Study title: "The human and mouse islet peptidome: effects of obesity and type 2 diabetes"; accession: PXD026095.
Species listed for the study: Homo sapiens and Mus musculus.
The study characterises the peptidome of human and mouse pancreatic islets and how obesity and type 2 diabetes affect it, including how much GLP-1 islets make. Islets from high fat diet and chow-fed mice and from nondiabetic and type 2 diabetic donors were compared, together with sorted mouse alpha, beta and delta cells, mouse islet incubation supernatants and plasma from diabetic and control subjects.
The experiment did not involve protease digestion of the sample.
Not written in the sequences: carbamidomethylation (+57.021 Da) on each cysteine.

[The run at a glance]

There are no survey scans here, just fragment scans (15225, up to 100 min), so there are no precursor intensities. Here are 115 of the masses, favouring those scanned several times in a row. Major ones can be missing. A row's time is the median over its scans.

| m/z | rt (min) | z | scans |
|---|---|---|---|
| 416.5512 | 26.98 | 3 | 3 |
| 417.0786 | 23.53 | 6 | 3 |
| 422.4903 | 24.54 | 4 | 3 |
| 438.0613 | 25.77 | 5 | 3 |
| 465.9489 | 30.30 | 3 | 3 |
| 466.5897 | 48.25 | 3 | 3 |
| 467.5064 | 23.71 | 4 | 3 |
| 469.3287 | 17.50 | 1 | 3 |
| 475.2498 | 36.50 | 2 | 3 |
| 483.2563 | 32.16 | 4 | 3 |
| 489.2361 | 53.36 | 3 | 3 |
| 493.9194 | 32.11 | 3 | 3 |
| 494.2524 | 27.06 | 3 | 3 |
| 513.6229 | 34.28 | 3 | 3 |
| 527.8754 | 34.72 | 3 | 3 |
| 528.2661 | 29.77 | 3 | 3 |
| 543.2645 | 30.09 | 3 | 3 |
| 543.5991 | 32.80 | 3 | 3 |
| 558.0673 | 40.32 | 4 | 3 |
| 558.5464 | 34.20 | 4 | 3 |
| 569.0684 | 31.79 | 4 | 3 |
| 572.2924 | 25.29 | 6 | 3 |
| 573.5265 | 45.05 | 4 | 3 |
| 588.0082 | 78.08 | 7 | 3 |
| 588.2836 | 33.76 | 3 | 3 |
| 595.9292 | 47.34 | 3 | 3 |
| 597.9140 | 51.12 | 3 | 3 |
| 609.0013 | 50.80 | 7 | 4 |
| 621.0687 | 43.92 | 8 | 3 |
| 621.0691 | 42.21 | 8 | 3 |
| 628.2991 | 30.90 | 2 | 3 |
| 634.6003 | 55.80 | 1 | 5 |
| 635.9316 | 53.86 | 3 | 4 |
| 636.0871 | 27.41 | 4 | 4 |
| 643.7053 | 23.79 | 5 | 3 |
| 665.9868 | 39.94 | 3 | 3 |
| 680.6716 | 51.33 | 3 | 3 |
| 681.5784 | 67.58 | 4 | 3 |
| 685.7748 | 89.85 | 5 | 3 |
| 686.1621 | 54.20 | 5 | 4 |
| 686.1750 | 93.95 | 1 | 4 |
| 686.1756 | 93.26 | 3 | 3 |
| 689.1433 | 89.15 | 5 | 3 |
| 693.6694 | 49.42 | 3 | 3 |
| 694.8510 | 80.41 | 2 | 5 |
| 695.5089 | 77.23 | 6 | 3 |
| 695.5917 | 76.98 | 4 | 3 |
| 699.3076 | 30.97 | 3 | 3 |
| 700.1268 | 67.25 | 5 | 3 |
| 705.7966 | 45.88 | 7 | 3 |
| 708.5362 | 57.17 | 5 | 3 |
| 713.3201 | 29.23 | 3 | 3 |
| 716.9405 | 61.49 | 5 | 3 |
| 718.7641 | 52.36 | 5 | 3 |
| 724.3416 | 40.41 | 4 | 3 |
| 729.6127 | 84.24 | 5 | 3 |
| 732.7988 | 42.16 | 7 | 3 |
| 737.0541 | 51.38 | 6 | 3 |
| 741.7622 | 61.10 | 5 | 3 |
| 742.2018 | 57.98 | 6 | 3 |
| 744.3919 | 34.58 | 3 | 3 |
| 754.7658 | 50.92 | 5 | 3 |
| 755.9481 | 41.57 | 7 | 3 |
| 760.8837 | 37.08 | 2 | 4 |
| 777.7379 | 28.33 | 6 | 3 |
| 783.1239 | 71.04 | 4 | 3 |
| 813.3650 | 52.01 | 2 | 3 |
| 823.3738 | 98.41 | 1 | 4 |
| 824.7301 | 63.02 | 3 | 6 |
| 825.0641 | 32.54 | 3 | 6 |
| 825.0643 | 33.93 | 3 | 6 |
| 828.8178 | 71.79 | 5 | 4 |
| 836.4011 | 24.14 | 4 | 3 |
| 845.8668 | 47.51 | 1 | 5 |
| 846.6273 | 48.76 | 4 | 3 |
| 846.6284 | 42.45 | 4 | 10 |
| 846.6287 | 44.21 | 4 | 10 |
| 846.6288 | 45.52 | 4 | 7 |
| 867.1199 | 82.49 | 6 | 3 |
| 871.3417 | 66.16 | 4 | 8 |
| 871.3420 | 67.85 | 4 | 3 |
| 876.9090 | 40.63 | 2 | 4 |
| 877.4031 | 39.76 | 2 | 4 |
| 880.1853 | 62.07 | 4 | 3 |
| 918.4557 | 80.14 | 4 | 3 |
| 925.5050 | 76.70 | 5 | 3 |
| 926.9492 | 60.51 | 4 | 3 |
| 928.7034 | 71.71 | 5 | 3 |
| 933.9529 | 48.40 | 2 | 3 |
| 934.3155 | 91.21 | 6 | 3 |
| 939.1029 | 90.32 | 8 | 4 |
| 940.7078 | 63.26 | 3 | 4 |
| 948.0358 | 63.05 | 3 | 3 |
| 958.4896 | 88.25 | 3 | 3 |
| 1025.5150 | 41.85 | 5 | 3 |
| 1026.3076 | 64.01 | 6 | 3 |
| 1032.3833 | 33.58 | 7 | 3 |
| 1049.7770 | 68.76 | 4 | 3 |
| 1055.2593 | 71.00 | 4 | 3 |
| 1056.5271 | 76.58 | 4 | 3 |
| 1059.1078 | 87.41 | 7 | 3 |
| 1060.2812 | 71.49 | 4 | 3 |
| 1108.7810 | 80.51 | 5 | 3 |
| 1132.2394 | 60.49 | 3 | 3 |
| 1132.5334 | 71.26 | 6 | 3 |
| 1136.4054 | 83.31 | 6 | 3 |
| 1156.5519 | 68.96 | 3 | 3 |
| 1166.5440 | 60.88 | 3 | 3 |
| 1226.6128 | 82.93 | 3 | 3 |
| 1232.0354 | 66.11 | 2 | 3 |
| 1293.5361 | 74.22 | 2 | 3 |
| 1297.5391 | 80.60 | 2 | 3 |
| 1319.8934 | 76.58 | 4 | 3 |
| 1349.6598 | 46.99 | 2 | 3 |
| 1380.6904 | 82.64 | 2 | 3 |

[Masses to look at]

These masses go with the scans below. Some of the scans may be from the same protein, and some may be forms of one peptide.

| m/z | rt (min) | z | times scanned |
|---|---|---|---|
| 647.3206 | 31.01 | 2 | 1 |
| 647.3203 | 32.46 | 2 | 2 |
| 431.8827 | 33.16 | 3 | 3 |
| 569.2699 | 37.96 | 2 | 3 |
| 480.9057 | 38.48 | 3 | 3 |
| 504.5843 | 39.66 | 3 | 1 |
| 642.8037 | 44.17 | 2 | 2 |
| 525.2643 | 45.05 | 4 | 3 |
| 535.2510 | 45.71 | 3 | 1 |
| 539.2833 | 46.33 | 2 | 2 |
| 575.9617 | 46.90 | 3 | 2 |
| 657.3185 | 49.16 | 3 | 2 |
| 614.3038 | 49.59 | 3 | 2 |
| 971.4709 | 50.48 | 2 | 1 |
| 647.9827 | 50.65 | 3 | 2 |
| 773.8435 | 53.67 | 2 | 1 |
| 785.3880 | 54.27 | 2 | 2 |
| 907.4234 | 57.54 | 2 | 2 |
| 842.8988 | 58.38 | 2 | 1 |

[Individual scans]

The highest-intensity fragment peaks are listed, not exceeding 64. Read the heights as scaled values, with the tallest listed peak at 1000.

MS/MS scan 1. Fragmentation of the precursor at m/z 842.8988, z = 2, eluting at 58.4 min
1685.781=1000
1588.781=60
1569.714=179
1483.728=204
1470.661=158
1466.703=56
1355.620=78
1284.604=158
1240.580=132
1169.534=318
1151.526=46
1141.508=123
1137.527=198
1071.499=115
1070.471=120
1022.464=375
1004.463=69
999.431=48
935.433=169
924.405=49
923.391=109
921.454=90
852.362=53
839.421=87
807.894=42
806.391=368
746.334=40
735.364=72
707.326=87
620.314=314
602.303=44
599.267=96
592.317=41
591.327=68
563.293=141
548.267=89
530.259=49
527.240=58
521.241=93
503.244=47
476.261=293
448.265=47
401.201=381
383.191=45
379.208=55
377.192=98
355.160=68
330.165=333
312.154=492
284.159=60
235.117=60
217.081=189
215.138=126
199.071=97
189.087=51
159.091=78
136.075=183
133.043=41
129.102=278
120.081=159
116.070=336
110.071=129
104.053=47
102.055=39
Matched peaks: y1 +P (116.070), y2 +V (215.138), y6 (591.327), y9 +WGS (921.454), y11 +SE (1137.527), y12 +F (1284.604), y13 +A (1355.620), b2 +DT (217.081), b3 +L (330.165), b4 +A (401.201), b5 +F (548.267), b14 (1470.661), b15 +V (1569.714), b2-H2O (199.071), b3-H2O (312.154), b4-H2O (383.191), b5-H2O (530.259), b7-H2O (746.334), a2 (189.087), internal PHAA (377.192), internal HAAV (379.208), internal PHAAV (476.261), Imm-E (102.055), Imm-H (110.071), Imm-F (120.081), Imm-W (159.091)
Sequences that fit: {"DTLAFSEWGSPHAAVP": "secure, 99%"}

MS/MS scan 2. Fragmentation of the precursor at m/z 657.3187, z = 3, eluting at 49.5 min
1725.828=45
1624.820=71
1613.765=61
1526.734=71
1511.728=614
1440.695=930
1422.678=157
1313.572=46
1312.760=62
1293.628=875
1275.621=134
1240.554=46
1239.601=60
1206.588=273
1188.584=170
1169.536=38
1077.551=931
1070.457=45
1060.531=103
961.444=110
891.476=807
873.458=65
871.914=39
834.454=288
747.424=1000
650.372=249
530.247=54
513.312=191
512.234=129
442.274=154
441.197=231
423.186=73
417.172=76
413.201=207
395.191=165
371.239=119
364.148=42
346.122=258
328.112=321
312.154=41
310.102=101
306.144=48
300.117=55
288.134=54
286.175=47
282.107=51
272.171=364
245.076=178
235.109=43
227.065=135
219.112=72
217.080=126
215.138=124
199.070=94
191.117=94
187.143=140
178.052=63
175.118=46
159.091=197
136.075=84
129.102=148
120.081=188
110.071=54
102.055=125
Matched peaks: y1 +R (175.118), y2 +P (272.171), y3 +V (371.239), y4 +A (442.274), y5 +A (513.312), y6 +H (650.372), y7 +P (747.424), y8 +S (834.454), y9 +G (891.476), y10 +W (1077.551), y11 +E (1206.588), y12 +S (1293.628), y13 +F (1440.695), y14 +A (1511.728), y15 +L (1624.820), b2 +ED (245.076), b3 +T (346.122), b5 +LA (530.247), y9-H2O (873.458), y10-NH3 (1060.531), y11-H2O (1188.584), y12-H2O (1275.621), y13-H2O (1422.678), b2-H2O (227.065), b3-H2O (328.112), b4-H2O (441.197), b5-H2O (512.234), a1 (102.055), a2 (217.080), internal TL-CO (187.143), internal AF-CO (191.117), internal TL (215.138), internal AF (219.112), internal FS (235.109), internal TLA (286.175), internal AFS-H2O (288.134), internal AFS (306.144), internal FSE (364.148), Imm-H (110.071), Imm-F (120.081), Imm-W (159.091)
Sequences that fit: {"EDTLAFSEWGSPHAAVPR": "secure, 99%"}

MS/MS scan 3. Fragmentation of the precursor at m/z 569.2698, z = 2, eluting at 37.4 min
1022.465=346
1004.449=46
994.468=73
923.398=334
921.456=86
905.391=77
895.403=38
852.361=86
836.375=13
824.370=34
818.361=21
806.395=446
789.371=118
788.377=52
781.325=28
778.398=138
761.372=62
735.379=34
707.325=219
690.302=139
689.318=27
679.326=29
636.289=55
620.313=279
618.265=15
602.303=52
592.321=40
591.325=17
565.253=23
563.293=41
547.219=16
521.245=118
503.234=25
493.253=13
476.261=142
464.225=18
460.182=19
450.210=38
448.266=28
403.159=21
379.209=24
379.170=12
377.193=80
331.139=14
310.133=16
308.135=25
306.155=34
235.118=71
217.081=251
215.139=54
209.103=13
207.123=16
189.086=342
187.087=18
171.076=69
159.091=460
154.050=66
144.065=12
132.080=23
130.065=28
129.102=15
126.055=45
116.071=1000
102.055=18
Compared with scan 1, the neutral mass is about 547.26 Da lighter. The peaks in common include scan 1's y1, y2, y6 and y9. Moved by the same mass: scan 1's b14 to 923.398 (b9 here), b15 to 1022.465 (b10 here).
Matched peaks: y1 +P (116.071), y2 +V (215.139), y6 (591.325), y8 +GS (735.379), y9 +W (921.456), b2 +SE (217.081), b3 +W (403.159), b4 +G (460.182), b5 +S (547.219), b7 +PH (781.325), b8 +A (852.361), b9 +A (923.398), b10 +V (1022.465), b9-H2O (905.391), b10-H2O (1004.449), a2 (189.086), a8 (824.370), a9 (895.403), a10 (994.468), internal PH-CO (207.123), internal HA (209.103), internal PH (235.118), internal PHA (306.155), internal WGS (331.139), internal PHAA (377.193), internal GSPH (379.170), internal HAAV (379.209), internal PHAAV (476.261), Imm-E (102.055), Imm-W (159.091)
Sequences that fit: {"SEWGSPHAAVP": "secure, 98%"}

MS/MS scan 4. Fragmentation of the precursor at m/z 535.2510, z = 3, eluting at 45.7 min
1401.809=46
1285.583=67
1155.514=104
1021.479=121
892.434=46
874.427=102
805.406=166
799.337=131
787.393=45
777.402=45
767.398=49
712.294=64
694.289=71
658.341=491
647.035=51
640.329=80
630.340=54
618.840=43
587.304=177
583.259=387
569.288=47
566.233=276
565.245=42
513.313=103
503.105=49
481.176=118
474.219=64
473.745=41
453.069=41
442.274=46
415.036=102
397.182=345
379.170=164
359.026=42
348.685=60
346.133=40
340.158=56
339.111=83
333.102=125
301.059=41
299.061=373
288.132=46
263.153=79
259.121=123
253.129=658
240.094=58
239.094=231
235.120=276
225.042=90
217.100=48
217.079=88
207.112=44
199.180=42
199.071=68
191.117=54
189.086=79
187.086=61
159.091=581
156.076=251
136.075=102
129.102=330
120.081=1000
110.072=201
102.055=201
Matched peaks: y1 +H (156.076), y2 +P (253.129), y3 +S (340.158), y4 +G (397.182), y5 +W (583.259), y6 +E (712.294), y7 +S (799.337), b4 (474.219), b5 +L (587.304), b6 +A (658.341), b7 +F (805.406), b8 +S (892.434), b9 +E (1021.479), y2-H2O (235.120), y4-H2O (379.170), y5-H2O (565.245), y6-H2O (694.289), b5-H2O (569.288), b6-H2O (640.329), b7-H2O (787.393), b8-H2O (874.427), a6 (630.340), internal DT-CO (189.086), internal DT-H2O (199.071), internal DT (217.079), Imm-E (102.055), Imm-H (110.072), Imm-F (120.081), Imm-W (159.091)
Sequences that fit: {"KEDTLAFSEWGSPH": "secure, 99%"}

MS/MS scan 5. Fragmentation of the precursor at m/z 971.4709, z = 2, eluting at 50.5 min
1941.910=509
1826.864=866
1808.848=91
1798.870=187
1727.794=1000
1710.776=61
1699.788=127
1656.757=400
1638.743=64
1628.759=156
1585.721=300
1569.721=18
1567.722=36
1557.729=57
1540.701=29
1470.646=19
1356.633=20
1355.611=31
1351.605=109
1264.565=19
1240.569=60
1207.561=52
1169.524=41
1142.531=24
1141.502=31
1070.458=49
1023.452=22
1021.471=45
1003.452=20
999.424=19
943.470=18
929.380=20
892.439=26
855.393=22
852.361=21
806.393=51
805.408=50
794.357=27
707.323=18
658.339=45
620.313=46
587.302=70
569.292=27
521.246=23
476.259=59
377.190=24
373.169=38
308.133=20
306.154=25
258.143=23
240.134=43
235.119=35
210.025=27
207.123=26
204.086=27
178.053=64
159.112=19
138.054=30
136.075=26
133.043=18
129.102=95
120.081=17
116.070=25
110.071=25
Against scan 1, the neutral mass is about 257.14 Da heavier. Shared peaks include that scan's y1 and y13. Moved by the same mass: scan 1's b3 to 587.302 (b5 here), b4 to 658.339 (b6 here), b5 to 805.408 (b7 here), b14 to 1727.794 (b16 here), b15 to 1826.864 (b17 here).
Matched peaks: y1 +P (116.070), y13 (1355.611), b2 +KE (258.143), b3 +D (373.169), b5 +TL (587.302), b6 +A (658.339), b7 +F (805.408), b8 +S (892.439), b9 +E (1021.471), b10 +W (1207.561), b11 +G (1264.565), b12 +S (1351.605), b14 +PH (1585.721), b15 +A (1656.757), b16 +A (1727.794), b17 +V (1826.864), b2-H2O (240.134), b5-H2O (569.292), b14-H2O (1567.722), b15-H2O (1638.743), b16-NH3 (1710.776), b16-H2O++ (855.393), b17-H2O (1808.848), a14 (1557.729), a15 (1628.759), a17 (1798.870), internal PH-CO (207.123), internal PH (235.119), internal PHA (306.154), internal PHAA (377.190), internal PHAAV (476.259), Imm-H (110.071), Imm-F (120.081)
Sequences that fit: {"KEDTLAFSEWGSPHAAVP": "secure, 99%"}

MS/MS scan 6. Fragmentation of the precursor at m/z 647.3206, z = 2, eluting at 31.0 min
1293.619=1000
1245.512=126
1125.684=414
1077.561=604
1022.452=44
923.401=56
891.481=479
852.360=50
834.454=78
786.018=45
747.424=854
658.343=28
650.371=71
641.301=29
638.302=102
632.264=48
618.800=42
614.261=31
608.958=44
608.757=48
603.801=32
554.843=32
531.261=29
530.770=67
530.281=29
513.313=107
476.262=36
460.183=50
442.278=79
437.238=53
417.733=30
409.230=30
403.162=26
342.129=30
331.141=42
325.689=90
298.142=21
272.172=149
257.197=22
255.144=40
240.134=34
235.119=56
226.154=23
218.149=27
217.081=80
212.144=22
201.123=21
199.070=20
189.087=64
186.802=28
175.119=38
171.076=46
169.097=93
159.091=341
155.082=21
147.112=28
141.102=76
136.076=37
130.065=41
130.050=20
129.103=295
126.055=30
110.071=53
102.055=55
Compared with scan 3, this peptide measures about 156.10 Da heavier. Recurring here: scan 3's b2, b3, b4, b8, b9 and b10. Shifted by that mass: that scan's y1 to 272.172 (y2 here), y6 to 747.424 (y7 here), y8 to 891.481 (y9 here), y9 to 1077.561 (y10 here).
Matched peaks: y1 +R (175.119), y2 +P (272.172), y4 +AV (442.278), y5 +A (513.313), y6 +H (650.371), y6++ (325.689), y7 +P (747.424), y8 +S (834.454), y8++ (417.733), y9 +G (891.481), y10 +W (1077.561), y11++ +E (603.801), b2 +SE (217.081), b3 +W (403.162), b4 +G (460.183), b8 (852.360), b9 +A (923.401), b10 +V (1022.452), y2-NH3 (255.144), y9-H2O++ (437.238), y10-H2O++ (530.281), y10-NH3++ (530.770), b2-H2O (199.070), a2 (189.087), internal PH (235.119), internal WGS (331.141), internal PHAAV (476.262), Imm-E (102.055), Imm-H (110.071), Imm-W (159.091)
Sequences that fit: {"SEWGSPHAAVPR": "secure, 99%"}

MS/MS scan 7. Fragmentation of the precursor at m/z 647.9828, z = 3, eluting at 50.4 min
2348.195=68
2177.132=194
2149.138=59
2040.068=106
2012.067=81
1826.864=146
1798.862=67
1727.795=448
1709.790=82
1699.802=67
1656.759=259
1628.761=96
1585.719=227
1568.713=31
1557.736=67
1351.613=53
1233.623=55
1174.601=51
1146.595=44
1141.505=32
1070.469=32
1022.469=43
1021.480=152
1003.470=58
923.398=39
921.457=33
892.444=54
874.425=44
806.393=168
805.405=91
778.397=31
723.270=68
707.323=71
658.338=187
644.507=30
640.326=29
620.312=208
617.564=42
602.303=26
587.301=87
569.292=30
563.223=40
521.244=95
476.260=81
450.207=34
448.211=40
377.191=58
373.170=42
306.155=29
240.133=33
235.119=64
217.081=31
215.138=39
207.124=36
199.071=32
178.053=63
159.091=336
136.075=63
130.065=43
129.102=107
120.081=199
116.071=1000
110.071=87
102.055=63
The same neutral mass as scan 5, in a different charge state and at about the same time. The peaks in common include scan 5's b8, b9, b12, b14, b15, b16, b17 and y1.
Matched peaks: y1 +P (116.071), y2 +V (215.138), y9 (921.457), b3 +KED (373.170), b5 +TL (587.301), b6 +A (658.338), b7 +F (805.405), b8 +S (892.444), b9 +E (1021.480), b12 +WGS (1351.613), b14 +PH (1585.719), b15 +A (1656.759), b16 +A (1727.795), b17 +V (1826.864), b2-H2O (240.133), b5-H2O (569.292), b6-H2O (640.326), b8-H2O (874.425), b9-H2O (1003.470), b16-H2O (1709.790), a14 (1557.736), a15 (1628.761), a16 (1699.802), a17 (1798.862), internal DT-H2O (199.071), internal PH-CO (207.124), internal DT (217.081), internal PH (235.119), internal PHA (306.155), internal PHAA (377.191), internal PHAAV (476.260), Imm-E (102.055), Imm-H (110.071), Imm-F (120.081), Imm-W (159.091)
Sequences that fit: {"KEDTLAFSEWGSPHAAVP": "secure, 99%"}

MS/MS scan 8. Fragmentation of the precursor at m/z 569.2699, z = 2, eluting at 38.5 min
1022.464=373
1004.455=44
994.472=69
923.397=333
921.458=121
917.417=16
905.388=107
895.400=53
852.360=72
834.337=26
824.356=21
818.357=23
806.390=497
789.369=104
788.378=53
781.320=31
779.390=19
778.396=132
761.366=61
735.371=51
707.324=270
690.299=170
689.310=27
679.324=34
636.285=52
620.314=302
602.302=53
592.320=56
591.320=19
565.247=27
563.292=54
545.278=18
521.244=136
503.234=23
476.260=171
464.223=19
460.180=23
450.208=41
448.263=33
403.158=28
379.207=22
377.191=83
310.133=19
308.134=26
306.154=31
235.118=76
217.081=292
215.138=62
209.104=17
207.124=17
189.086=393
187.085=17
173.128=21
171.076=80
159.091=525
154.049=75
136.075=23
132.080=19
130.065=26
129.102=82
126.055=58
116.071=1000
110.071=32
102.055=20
Same precursor as scan 3. Recurring here: scan 3's b8, b9, b10, y1, y2, y6, y8 and y9.
Matched peaks: y1 +P (116.071), y2 +V (215.138), y6 (591.320), y8 +GS (735.371), y9 +W (921.458), b2 +SE (217.081), b3 +W (403.158), b4 +G (460.180), b7 +SPH (781.320), b8 +A (852.360), b9 +A (923.397), b10 +V (1022.464), b8-H2O (834.337), b9-H2O (905.388), b10-H2O (1004.455), a2 (189.086), a9 (895.400), a10 (994.472), internal PH-CO (207.124), internal HA (209.104), internal PH (235.118), internal PHA (306.154), internal PHAA (377.191), internal HAAV (379.207), internal PHAAV (476.260), Imm-E (102.055), Imm-H (110.071), Imm-W (159.091)
Sequences that fit: {"SEWGSPHAAVP": "secure, 98%"}

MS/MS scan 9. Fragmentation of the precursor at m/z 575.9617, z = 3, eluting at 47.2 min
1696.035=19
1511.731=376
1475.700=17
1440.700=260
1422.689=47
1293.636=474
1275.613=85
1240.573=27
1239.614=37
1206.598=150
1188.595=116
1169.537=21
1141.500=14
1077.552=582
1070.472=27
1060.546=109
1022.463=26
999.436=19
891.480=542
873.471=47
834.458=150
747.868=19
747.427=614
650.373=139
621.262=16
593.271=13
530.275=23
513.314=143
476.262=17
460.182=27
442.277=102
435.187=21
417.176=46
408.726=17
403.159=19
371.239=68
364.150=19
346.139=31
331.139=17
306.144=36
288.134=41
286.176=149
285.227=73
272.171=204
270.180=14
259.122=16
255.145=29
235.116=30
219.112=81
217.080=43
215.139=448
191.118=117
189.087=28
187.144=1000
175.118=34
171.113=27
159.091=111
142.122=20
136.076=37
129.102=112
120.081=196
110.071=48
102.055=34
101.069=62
Against scan 2, the neutral mass is about 244.07 Da lighter. The peaks in common include that scan's y7, y8, y9, y10, y11, y12, y13 and y14. Shifted by that mass: scan 2's b5 to 286.176 (b3 here).
Matched peaks: y1 +R (175.118), y2 +P (272.171), y3 +V (371.239), y4 +A (442.277), y5 +A (513.314), y6 +H (650.373), y7 +P (747.427), y8 +S (834.458), y9 +G (891.480), y10 +W (1077.552), y11 +E (1206.598), y12 +S (1293.636), y13 +F (1440.700), y14 +A (1511.731), b2 +TL (215.139), b3 +A (286.176), y2-NH3 (255.145), y8-H2O++ (408.726), y9-H2O (873.471), y10-H2O++ (530.275), y11-H2O (1188.595), y12-H2O (1275.613), y13-H2O (1422.689), y14-NH3++ (747.868), a2 (187.144), internal AV (171.113), internal SE-CO (189.087), internal AF-CO (191.118), internal SE (217.080), internal AF (219.112), internal PH (235.116), internal AFS-H2O (288.134), internal AFS (306.144), internal WGS (331.139), internal FSE-H2O (346.139), internal FSE (364.150), internal SEW (403.159), internal AFSE (435.187), internal SEWG (460.182), internal PHAAV (476.262), Imm-E (102.055), Imm-H (110.071), Imm-F (120.081), Imm-W (159.091)
Sequences that fit: {"TLAFSEWGSPHAAVPR": "secure, 99%"}

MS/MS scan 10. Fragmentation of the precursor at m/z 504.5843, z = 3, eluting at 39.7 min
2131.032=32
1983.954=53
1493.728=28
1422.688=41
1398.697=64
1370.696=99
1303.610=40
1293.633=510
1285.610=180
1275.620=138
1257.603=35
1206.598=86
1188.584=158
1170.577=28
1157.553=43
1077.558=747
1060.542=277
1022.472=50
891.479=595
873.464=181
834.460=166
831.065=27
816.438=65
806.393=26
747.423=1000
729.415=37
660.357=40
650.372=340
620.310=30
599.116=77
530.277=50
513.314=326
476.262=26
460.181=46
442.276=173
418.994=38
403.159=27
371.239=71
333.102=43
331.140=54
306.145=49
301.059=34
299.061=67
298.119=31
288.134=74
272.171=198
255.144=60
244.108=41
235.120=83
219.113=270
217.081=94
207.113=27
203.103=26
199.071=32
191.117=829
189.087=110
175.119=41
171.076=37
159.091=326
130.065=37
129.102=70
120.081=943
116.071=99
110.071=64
Relative to scan 9, this peptide measures about 214.13 Da lighter. The peaks in common include that scan's y5, y6, y7, y8, y9, y10, y11 and y12.
Matched peaks: y1 +R (175.119), y2 +P (272.171), y3 +V (371.239), y4 +A (442.276), y5 +A (513.314), y6 +H (650.372), y7 +P (747.423), y8 +S (834.460), y9 +G (891.479), y10 +W (1077.558), y11 +E (1206.598), y12 +S (1293.633), b2 +AF (219.113), b3 +S (306.145), y2-NH3 (255.144), y9-H2O (873.464), y10-H2O++ (530.277), y11-H2O (1188.584), y12-H2O (1275.620), y13-H2O (1422.688), b3-H2O (288.134), a2 (191.117), internal SE-CO (189.087), internal SE-H2O (199.071), internal SE (217.081), internal PH (235.120), internal WG (244.108), internal WGS (331.140), internal SEW (403.159), internal SEWG (460.181), internal PHAAV (476.262), Imm-H (110.071), Imm-F (120.081), Imm-W (159.091)
Sequences that fit: {"AFSEWGSPHAAVPR": "secure, 99%"}

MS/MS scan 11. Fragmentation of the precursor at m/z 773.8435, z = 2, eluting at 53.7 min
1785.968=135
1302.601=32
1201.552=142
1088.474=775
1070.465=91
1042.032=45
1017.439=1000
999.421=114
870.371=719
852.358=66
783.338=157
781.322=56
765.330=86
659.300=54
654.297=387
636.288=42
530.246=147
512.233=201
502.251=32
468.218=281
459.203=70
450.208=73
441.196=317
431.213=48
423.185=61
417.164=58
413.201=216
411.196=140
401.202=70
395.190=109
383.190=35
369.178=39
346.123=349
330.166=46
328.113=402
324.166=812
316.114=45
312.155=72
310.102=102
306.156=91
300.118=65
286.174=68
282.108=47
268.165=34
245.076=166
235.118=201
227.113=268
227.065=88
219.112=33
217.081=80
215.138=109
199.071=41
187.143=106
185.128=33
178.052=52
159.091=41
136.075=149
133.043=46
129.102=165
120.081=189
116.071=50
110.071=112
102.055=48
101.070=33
Compared with scan 2, the neutral mass is about 423.26 Da lighter. Recurring here: scan 2's b2, b3 and b5. Moved by the same mass: that scan's y6 to 227.113 (y2 here), y7 to 324.166 (y3 here), y8 to 411.196 (y4 here), y9 to 468.218 (y5 here), y10 to 654.297 (y6 here).
Matched peaks: y2 +HA (227.113), y3 +P (324.166), y4 +S (411.196), y5 +G (468.218), y6 +W (654.297), y7 +E (783.338), y8 +S (870.371), y9 +F (1017.439), y10 +A (1088.474), y11 +L (1201.552), y12 +T (1302.601), b2 +ED (245.076), b3 +T (346.123), b4 +L (459.203), b5 +A (530.246), y3-H2O (306.156), y5-H2O (450.208), y6-H2O (636.288), y8-H2O (852.358), y9-H2O (999.421), y10-H2O (1070.465), b2-H2O (227.065), b3-H2O (328.113), b4-H2O (441.196), b5-H2O (512.233), b6-H2O (659.300), a1 (102.055), a2 (217.081), a4 (431.213), a5 (502.251), p-NH3++ (765.330), internal LA (185.128), internal TL-CO (187.143), internal TL (215.138), internal AF (219.112), internal PH (235.118), internal TLA-H2O (268.165), internal TLA (286.174), internal DTL-H2O (312.155), internal DTL (330.166), internal DTLA (401.202), Imm-H (110.071), Imm-F (120.081), Imm-W (159.091)
Sequences that fit: {"EDTLAFSEWGSPHA": "secure, 99%"}

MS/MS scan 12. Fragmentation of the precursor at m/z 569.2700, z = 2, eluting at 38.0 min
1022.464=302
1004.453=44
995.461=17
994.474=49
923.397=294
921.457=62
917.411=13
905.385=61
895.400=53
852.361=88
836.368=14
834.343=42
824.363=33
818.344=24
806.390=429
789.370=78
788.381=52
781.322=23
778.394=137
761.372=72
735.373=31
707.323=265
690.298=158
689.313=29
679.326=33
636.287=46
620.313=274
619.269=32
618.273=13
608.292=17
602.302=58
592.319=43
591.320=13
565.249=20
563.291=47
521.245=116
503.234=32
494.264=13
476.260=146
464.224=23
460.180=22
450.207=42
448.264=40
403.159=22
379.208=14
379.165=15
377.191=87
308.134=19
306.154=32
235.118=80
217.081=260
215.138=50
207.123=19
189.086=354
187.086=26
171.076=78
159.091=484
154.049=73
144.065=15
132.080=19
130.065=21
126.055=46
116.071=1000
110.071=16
The same precursor as scan 8. The peaks in common include scan 8's b8, b9, b10, y1, y2, y6, y8 and y9.
Matched peaks: y1 +P (116.071), y2 +V (215.138), y5 +HAA (494.264), y6 +P (591.320), y8 +GS (735.373), y9 +W (921.457), b2 +SE (217.081), b3 +W (403.159), b4 +G (460.180), b7 +SPH (781.322), b8 +A (852.361), b9 +A (923.397), b10 +V (1022.464), b8-H2O (834.343), b9-H2O (905.385), b10-H2O (1004.453), a2 (189.086), a8 (824.363), a9 (895.400), a10 (994.474), internal PH-CO (207.123), internal PH (235.118), internal PHA (306.154), internal PHAA (377.191), internal HAAV (379.208), internal PHAAV (476.260), Imm-H (110.071), Imm-W (159.091)
Sequences that fit: {"SEWGSPHAAVP": "secure, 99%"}

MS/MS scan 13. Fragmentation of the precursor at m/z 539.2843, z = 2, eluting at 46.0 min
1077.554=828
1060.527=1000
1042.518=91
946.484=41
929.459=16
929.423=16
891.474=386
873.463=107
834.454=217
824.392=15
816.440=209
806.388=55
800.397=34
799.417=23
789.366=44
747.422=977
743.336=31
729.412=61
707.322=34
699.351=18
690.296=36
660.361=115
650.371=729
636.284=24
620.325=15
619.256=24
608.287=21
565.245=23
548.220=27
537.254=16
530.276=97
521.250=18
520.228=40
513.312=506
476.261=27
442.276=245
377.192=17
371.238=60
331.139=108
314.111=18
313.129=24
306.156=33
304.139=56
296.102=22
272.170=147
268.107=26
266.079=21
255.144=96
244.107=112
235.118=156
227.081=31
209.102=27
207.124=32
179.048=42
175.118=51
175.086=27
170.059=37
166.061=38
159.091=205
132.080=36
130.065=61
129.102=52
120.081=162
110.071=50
Relative to scan 6, this peptide measures about 216.07 Da lighter. Recurring here: scan 6's y1, y2, y4, y5, y6, y7, y8 and y9. Moved by the same mass: scan 6's b4 to 244.107 (b2 here), b8 to 636.284 (b6 here), b9 to 707.322 (b7 here), b10 to 806.388 (b8 here).
Matched peaks: y1 +R (175.118), y2 +P (272.170), y3 +V (371.238), y4 +A (442.276), y5 +A (513.312), y6 +H (650.371), y7 +P (747.422), y8 +S (834.454), y9 +G (891.474), b2 +WG (244.107), b3 +S (331.139), b5 +PH (565.245), b6 +A (636.284), b7 +A (707.322), b8 +V (806.388), y2-NH3 (255.144), y8-H2O (816.440), y9-H2O (873.463), b3-H2O (313.129), a5 (537.254), a6 (608.287), p-H2O++ (530.276), p (1077.554), internal PH-CO (207.124), internal HA (209.102), internal PH (235.118), internal PHA (306.156), internal PHAA (377.192), internal PHAAV (476.261), Imm-H (110.071), Imm-W (159.091)
Sequences that fit: {"WGSPHAAVPR": "secure, 99%"}

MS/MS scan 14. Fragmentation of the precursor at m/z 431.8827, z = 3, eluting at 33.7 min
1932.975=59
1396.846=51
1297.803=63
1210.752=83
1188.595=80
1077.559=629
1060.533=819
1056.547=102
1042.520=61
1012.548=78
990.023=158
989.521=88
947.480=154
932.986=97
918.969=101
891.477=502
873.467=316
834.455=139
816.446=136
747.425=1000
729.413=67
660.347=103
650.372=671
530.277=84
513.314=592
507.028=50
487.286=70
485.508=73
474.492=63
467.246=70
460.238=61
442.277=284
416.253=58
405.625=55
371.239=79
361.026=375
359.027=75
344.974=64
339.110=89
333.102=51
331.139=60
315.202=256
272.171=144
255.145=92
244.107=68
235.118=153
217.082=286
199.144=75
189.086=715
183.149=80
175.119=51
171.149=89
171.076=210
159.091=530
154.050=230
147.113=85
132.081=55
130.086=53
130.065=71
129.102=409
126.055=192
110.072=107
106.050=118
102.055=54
Same neutral mass as scan 6, at another charge, but 3 min later. The peaks in common include that scan's y2, y4, y5, y6, y7, y8, y9 and y10.
Matched peaks: y1 +R (175.119), y2 +P (272.171), y3 +V (371.239), y4 +A (442.277), y5 +A (513.314), y6 +H (650.372), y7 +P (747.425), y8 +S (834.455), y9 +G (891.477), y10 +W (1077.559), b2 +SE (217.082), y2-NH3 (255.145), y8-H2O (816.446), y9-H2O (873.467), y10-NH3 (1060.533), y10-H2O++ (530.277), y11-H2O (1188.595), a2 (189.086), internal PH (235.118), internal WG (244.107), internal WGS (331.139), Imm-E (102.055), Imm-H (110.072), Imm-W (159.091)
Sequences that fit: {"SEWGSPHAAVPR": "secure, 99%"}
Probable co-eluting peptide: KVVVSPTKKVAVATPAK (4+, m/z 431.53): y1 (147.113), y3 (315.202), y4 (416.253), y5 (487.286), y12 (1210.752), y14 (1396.846)

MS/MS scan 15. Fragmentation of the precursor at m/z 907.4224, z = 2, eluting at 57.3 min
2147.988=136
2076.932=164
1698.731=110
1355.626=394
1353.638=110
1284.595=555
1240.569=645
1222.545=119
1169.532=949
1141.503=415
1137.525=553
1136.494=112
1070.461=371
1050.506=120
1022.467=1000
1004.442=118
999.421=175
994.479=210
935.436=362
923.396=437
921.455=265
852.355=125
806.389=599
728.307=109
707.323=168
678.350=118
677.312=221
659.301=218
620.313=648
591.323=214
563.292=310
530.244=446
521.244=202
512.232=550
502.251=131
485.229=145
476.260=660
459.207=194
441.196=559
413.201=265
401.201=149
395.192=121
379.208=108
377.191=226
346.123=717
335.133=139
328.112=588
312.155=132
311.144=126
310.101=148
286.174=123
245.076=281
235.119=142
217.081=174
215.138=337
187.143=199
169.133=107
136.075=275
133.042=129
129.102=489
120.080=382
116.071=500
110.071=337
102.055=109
Relative to scan 7, this peptide measures about 128.10 Da lighter. The peaks in common include that scan's y1, y2 and y9. Shifted by that mass: that scan's b3 to 245.076 (b2 here), b5 to 459.207 (b4 here), b6 to 530.244 (b5 here), b7 to 677.312 (b6 here).
Matched peaks: y1 +P (116.071), y2 +V (215.138), y3 +A (286.174), y6 +PHA (591.323), y7 +S (678.350), y9 +WG (921.455), y10 +E (1050.506), y11 +S (1137.525), y12 +F (1284.595), y13 +A (1355.626), b2 +ED (245.076), b3 +T (346.123), b4 +L (459.207), b5 +A (530.244), b6 +F (677.312), b10 (1136.494), b3-H2O (328.112), b4-H2O (441.196), b5-H2O (512.232), b6-H2O (659.301), a1 (102.055), a2 (217.081), a5 (502.251), internal PH (235.119), internal PHAA (377.191), internal HAAV (379.208), internal DTLA (401.201), internal PHAAV (476.260), Imm-H (110.071), Imm-F (120.080)
Sequences that fit: {"EDTLAFSEWGSPHAAVP": "secure, 99%"}

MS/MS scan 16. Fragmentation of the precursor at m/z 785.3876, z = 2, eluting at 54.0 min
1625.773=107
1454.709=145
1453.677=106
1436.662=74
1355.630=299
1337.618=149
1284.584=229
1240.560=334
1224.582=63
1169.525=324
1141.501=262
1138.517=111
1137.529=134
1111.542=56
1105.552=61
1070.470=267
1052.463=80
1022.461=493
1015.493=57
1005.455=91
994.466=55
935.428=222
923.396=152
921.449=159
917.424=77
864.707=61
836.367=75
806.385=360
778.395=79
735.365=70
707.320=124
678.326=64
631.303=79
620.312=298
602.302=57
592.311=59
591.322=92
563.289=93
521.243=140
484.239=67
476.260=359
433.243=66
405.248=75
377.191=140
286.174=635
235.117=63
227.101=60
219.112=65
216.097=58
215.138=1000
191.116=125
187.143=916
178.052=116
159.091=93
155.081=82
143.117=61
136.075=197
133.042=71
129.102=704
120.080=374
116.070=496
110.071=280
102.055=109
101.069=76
Relative to scan 1, the neutral mass is about 115.02 Da lighter. Shared peaks include that scan's y1, y6, y9 and y11. Shifted by that mass: that scan's b3 to 215.138 (b2 here), b4 to 286.174 (b3 here), b5 to 433.243 (b4 here), b14 to 1355.630 (b13 here), b15 to 1454.709 (b14 here).
Matched peaks: y1 +P (116.070), y6 (591.322), y8 +GS (735.365), y9 +W (921.449), y11 +SE (1137.529), b2 +TL (215.138), b3 +A (286.174), b4 +F (433.243), b12 (1284.584), b13 +A (1355.630), b13++ (678.326), b14 +V (1454.709), b6-H2O (631.303), b13-H2O (1337.618), a2 (187.143), a4 (405.248), internal AF-CO (191.116), internal AF (219.112), internal PH (235.117), internal PHAA (377.191), internal PHAAV (476.260), Imm-E (102.055), Imm-H (110.071), Imm-F (120.080), Imm-W (159.091)
Sequences that fit: {"TLAFSEWGSPHAAVP": "secure, 99%"}

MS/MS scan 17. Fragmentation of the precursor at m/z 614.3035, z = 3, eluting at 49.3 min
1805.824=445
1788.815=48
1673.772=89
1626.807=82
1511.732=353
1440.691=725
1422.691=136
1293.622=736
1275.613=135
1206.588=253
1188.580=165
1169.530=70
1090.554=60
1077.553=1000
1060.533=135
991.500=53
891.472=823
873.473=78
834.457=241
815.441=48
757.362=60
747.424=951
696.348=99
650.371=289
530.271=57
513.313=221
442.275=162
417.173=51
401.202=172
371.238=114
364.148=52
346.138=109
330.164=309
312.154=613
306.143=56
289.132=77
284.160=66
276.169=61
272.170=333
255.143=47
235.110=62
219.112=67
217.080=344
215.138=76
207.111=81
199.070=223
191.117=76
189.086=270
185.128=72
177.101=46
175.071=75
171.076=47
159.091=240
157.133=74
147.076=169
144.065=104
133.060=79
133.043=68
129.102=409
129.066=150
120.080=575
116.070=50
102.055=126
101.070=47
Against scan 9, the neutral mass is about 115.03 Da heavier. Shared peaks include scan 9's y7, y8, y9, y10, y11, y12, y13 and y14. Shifted by that mass: scan 9's b2 to 330.164 (b3 here), b3 to 401.202 (b4 here).
Matched peaks: y2 +PR (272.170), y3 +V (371.238), y4 +A (442.275), y5 +A (513.313), y6 +H (650.371), y7 +P (747.424), y8 +S (834.457), y9 +G (891.472), y10 +W (1077.553), y11 +E (1206.588), y12 +S (1293.622), y13 +F (1440.691), y14 +A (1511.732), b2 +DT (217.080), b3 +L (330.164), b4 +A (401.202), y2-NH3 (255.143), y9-H2O (873.473), y10-NH3 (1060.533), y11-H2O (1188.580), y12-H2O (1275.613), y13-H2O (1422.691), b2-H2O (199.070), b3-H2O (312.154), a2 (189.086), internal LA-CO (157.133), internal LA (185.128), internal AF-CO (191.117), internal TL (215.138), internal AF (219.112), internal AFS (306.143), internal FSE-H2O (346.138), internal FSE (364.148), Imm-E (102.055), Imm-F (120.080), Imm-W (159.091)
Sequences that fit: {"DTLAFSEWGSPHAAVPR": "secure, 99%"}

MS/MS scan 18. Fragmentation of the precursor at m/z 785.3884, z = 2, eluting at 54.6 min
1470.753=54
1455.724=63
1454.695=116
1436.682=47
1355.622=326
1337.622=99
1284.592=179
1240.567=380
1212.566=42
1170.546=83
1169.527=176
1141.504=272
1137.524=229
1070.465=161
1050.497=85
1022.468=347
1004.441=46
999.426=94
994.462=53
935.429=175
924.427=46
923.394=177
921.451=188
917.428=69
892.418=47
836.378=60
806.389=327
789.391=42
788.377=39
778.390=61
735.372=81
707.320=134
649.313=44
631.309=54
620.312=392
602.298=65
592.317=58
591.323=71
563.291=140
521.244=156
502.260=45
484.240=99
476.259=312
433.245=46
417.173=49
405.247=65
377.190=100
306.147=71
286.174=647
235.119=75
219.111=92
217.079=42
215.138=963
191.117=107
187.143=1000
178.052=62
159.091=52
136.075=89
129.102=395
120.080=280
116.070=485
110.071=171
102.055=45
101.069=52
Same precursor as scan 16. The peaks in common include that scan's b12, b13, b14, y1, y6, y8, y9 and y11.
Matched peaks: y1 +P (116.070), y6 (591.323), y8 +GS (735.372), y9 +W (921.451), y10 +E (1050.497), y11 +S (1137.524), b2 +TL (215.138), b3 +A (286.174), b4 +F (433.245), b6 +SE (649.313), b8 +WG (892.418), b12 (1284.592), b13 +A (1355.622), b14 +V (1454.695), b5-H2O (502.260), b6-H2O (631.309), b13-H2O (1337.622), b14-H2O (1436.682), a2 (187.143), a4 (405.247), internal AF-CO (191.117), internal SE (217.079), internal AF (219.111), internal PH (235.119), internal PHAA (377.190), internal PHAAV (476.259), Imm-E (102.055), Imm-H (110.071), Imm-F (120.080), Imm-W (159.091)
Sequences that fit: {"TLAFSEWGSPHAAVP": "secure, 99%"}

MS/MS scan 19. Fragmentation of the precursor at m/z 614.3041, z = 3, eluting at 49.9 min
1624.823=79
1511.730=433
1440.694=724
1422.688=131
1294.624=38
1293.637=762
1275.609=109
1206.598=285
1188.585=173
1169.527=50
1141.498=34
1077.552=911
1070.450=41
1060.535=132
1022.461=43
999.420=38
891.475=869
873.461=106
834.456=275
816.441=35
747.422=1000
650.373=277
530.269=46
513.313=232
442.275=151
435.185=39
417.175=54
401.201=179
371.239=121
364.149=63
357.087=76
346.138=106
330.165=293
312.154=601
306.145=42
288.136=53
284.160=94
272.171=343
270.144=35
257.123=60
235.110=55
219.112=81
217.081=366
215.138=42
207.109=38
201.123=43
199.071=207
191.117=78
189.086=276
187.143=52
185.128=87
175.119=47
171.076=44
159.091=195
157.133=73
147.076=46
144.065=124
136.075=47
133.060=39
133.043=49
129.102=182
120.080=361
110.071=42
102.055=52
The same precursor as scan 17. The peaks in common include that scan's y7, y8, y9, y10, y11, y12, y13 and y14.
Matched peaks: y1 +R (175.119), y2 +P (272.171), y3 +V (371.239), y4 +A (442.275), y5 +A (513.313), y6 +H (650.373), y7 +P (747.422), y8 +S (834.456), y9 +G (891.475), y10 +W (1077.552), y11 +E (1206.598), y12 +S (1293.637), y13 +F (1440.694), y14 +A (1511.730), y15 +L (1624.823), b2 +DT (217.081), b3 +L (330.165), b4 +A (401.201), y8-H2O (816.441), y9-H2O (873.461), y10-NH3 (1060.535), y11-H2O (1188.585), y12-H2O (1275.609), y13-H2O (1422.688), b2-H2O (199.071), b3-H2O (312.154), a2 (189.086), internal LA-CO (157.133), internal LA (185.128), internal TL-CO (187.143), internal AF-CO (191.117), internal TL (215.138), internal AF (219.112), internal AFS-H2O (288.136), internal AFS (306.145), internal FSE-H2O (346.138), internal FSE (364.149), internal AFSE (435.185), Imm-E (102.055), Imm-H (110.071), Imm-F (120.080), Imm-W (159.091)
Sequences that fit: {"DTLAFSEWGSPHAAVPR": "secure, 99%"}

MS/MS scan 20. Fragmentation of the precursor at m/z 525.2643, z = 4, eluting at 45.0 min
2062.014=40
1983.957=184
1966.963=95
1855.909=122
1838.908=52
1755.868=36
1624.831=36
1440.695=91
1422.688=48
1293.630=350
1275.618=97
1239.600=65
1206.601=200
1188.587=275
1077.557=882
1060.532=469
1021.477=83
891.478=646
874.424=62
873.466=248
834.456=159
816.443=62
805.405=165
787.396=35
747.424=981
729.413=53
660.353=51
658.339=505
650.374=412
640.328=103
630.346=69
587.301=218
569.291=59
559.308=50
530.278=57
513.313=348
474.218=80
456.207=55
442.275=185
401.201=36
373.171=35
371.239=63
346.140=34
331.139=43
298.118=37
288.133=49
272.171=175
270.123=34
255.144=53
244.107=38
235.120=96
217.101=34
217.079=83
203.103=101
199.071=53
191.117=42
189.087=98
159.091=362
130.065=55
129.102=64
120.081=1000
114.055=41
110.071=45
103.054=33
Against scan 2, the neutral mass is about 128.09 Da heavier. Recurring here: that scan's y7, y8, y9, y10, y11, y12, y13 and y15. Shifted by that mass: scan 2's b2 to 373.171 (b3 here), b3 to 474.218 (b4 here), b5 to 658.339 (b6 here).
Matched peaks: y2 +PR (272.171), y3 +V (371.239), y4 +A (442.275), y5 +A (513.313), y6 +H (650.374), y7 +P (747.424), y8 +S (834.456), y9 +G (891.478), y10 +W (1077.557), y11 +E (1206.601), y12 +S (1293.630), y13 +F (1440.695), y15 +LA (1624.831), b3 +KED (373.171), b4 +T (474.218), b5 +L (587.301), b6 +A (658.339), b7 +F (805.405), b9 +SE (1021.477), y2-NH3 (255.144), y8-H2O (816.443), y9-H2O (873.466), y10-NH3 (1060.532), y10-H2O++ (530.278), y11-H2O (1188.587), y12-H2O (1275.618), y13-H2O (1422.688), b4-H2O (456.207), b5-H2O (569.291), b6-H2O (640.328), b7-H2O (787.396), b8-H2O (874.424), a5 (559.308), a6 (630.346), internal DT-CO (189.087), internal DT-H2O (199.071), internal DT (217.079), internal PH (235.120), internal WG (244.107), internal WGS (331.139), internal DTLA (401.201), Imm-H (110.071), Imm-F (120.081), Imm-W (159.091)
Sequences that fit: {"KEDTLAFSEWGSPHAAVPR": "secure, 99%"}

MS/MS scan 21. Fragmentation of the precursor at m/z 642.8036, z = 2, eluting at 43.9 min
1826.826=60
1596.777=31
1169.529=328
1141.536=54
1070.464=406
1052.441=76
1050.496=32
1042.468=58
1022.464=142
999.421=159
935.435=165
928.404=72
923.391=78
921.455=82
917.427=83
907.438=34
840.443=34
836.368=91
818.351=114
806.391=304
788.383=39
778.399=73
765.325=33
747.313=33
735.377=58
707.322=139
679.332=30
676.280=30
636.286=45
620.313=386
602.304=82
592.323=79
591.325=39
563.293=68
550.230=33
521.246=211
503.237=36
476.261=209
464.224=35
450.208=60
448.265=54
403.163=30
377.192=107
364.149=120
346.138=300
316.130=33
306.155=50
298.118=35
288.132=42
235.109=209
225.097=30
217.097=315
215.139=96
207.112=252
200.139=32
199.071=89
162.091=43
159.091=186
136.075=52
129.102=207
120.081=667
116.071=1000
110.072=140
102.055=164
Compared with scan 12, this peptide measures about 147.07 Da heavier. Shared peaks include scan 12's y1, y2, y6, y8 and y9. Shifted by that mass: that scan's b2 to 364.149 (b3 here), b3 to 550.230 (b4 here), b7 to 928.404 (b8 here), b8 to 999.421 (b9 here), b9 to 1070.464 (b10 here).
Matched peaks: y1 +P (116.071), y2 +V (215.139), y6 (591.325), y8 +GS (735.377), y9 +W (921.455), y10 +E (1050.496), b2 +FS (235.109), b3 +E (364.149), b4 +W (550.230), b8 (928.404), b9 +A (999.421), b10 +A (1070.464), b11 +V (1169.529), b2-H2O (217.097), b3-H2O (346.138), b6-H2O (676.280), b10-H2O (1052.441), a2 (207.112), a10 (1042.468), a11 (1141.536), internal EW-CO (288.132), internal EW-H2O (298.118), internal PHA (306.155), internal EW (316.130), internal PHAA (377.192), internal SEW (403.163), internal PHAAV (476.261), Imm-E (102.055), Imm-H (110.072), Imm-F (120.081), Imm-W (159.091)
Sequences that fit: {"FSEWGSPHAAVP": "secure, 99%"}

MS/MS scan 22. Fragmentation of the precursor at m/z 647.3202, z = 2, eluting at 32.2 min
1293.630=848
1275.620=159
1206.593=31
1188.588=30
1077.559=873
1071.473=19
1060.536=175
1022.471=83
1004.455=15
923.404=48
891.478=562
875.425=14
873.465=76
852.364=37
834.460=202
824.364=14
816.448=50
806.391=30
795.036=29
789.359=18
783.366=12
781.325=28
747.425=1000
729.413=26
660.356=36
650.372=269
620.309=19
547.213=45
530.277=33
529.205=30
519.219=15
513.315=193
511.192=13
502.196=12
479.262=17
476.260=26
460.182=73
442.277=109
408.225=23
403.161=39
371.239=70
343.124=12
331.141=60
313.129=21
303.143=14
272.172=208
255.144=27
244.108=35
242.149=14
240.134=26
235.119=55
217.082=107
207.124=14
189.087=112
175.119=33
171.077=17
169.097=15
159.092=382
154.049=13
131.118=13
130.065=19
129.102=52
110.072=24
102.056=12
The same neutral mass as scan 14, in a different charge state, but 2 min earlier. The peaks in common include that scan's y3, y4, y5, y6, y7, y8, y9 and y10.
Matched peaks: y1 +R (175.119), y2 +P (272.172), y3 +V (371.239), y4 +A (442.277), y5 +A (513.315), y6 +H (650.372), y7 +P (747.425), y8 +S (834.460), y9 +G (891.478), y10 +W (1077.559), y11 +E (1206.593), b2 +SE (217.082), b3 +W (403.161), b4 +G (460.182), b5 +S (547.213), b7 +PH (781.325), b8 +A (852.364), b9 +A (923.404), b10 +V (1022.471), y2-NH3 (255.144), y8-H2O (816.448), y9-H2O (873.465), y10-NH3 (1060.536), y10-H2O++ (530.277), y11-H2O (1188.588), b5-H2O (529.205), b10-H2O (1004.455), a2 (189.087), a5 (519.219), a8 (824.364), p (1293.630), internal PH-CO (207.124), internal PH (235.119), internal AAV (242.149), internal WG (244.108), internal WGS-H2O (313.129), internal WGS (331.141), internal PHAAV (476.260), Imm-E (102.056), Imm-H (110.072), Imm-W (159.092)
Sequences that fit: {"SEWGSPHAAVPR": "secure, 99%"}

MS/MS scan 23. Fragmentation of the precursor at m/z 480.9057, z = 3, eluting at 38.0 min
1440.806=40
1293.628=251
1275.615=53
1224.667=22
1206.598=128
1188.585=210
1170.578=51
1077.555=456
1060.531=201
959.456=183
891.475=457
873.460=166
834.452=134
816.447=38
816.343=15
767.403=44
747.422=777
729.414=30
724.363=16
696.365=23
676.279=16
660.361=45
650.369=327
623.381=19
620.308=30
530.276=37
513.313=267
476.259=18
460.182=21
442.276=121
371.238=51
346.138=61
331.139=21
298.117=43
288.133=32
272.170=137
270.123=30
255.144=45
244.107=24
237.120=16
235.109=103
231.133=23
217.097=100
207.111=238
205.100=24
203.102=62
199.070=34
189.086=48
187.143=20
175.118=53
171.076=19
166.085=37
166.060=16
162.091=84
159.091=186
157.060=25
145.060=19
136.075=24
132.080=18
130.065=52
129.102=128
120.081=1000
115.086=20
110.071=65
Relative to scan 10, this peptide measures about 71.04 Da lighter. Recurring here: scan 10's y5, y6, y7, y8, y9, y10, y11 and y12. Moved by the same mass: scan 10's b3 to 235.109 (b2 here).
Matched peaks: y1 +R (175.118), y2 +P (272.170), y3 +V (371.238), y4 +A (442.276), y5 +A (513.313), y6 +H (650.369), y7 +P (747.422), y8 +S (834.452), y9 +G (891.475), y10 +W (1077.555), y11 +E (1206.598), y12 +S (1293.628), b2 +FS (235.109), y2-NH3 (255.144), y8-H2O (816.447), y9-H2O (873.460), y10-NH3 (1060.531), y10-H2O++ (530.276), y11-H2O (1188.585), y12-H2O (1275.615), b2-H2O (217.097), b3-H2O (346.138), a2 (207.111), internal GS (145.060), internal WG (244.107), internal WGS (331.139), internal SEWG (460.182), internal PHAAV (476.259), Imm-H (110.071), Imm-F (120.081), Imm-W (159.091)
Sequences that fit: {"FSEWGSPHAAVPR": "secure, 99%"}

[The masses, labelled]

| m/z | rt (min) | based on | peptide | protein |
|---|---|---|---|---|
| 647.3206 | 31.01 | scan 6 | SEWGSPHAAVPR | PPY |
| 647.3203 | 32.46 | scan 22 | SEWGSPHAAVPR | PPY |
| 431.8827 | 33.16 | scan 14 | SEWGSPHAAVPR | PPY |
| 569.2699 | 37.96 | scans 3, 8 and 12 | SEWGSPHAAVP | PPY |
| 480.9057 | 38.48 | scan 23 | FSEWGSPHAAVPR | PPY |
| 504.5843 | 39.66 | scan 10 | AFSEWGSPHAAVPR | PPY |
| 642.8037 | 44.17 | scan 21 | FSEWGSPHAAVP | PPY |
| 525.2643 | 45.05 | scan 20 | KEDTLAFSEWGSPHAAVPR | PPY |
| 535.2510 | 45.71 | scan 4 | KEDTLAFSEWGSPH | PPY |
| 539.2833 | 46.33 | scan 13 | WGSPHAAVPR | PPY |
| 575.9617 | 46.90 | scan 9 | TLAFSEWGSPHAAVPR | PPY |
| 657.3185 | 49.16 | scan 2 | EDTLAFSEWGSPHAAVPR | PPY |
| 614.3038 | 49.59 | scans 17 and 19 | DTLAFSEWGSPHAAVPR | PPY |
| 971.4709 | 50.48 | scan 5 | KEDTLAFSEWGSPHAAVP | PPY |
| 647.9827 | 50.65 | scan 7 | KEDTLAFSEWGSPHAAVP | PPY |
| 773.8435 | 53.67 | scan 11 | EDTLAFSEWGSPHA | PPY |
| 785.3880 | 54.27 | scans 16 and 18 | TLAFSEWGSPHAAVP | PPY |
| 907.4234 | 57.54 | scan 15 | EDTLAFSEWGSPHAAVP | PPY |
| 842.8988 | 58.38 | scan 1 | DTLAFSEWGSPHAAVP | PPY |

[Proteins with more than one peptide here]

- Scans 1, 2, 3, 4, 5, 6, 7, 8, 9, 10, 11, 12, 13, 14, 15, 16, 17, 18, 19, 20, 21, 22 and 23: 16 peptides of Pancreatic polypeptide prohormone (PPY, P01298, Homo sapiens). These scans cover residues 70-88 of its 95 residues.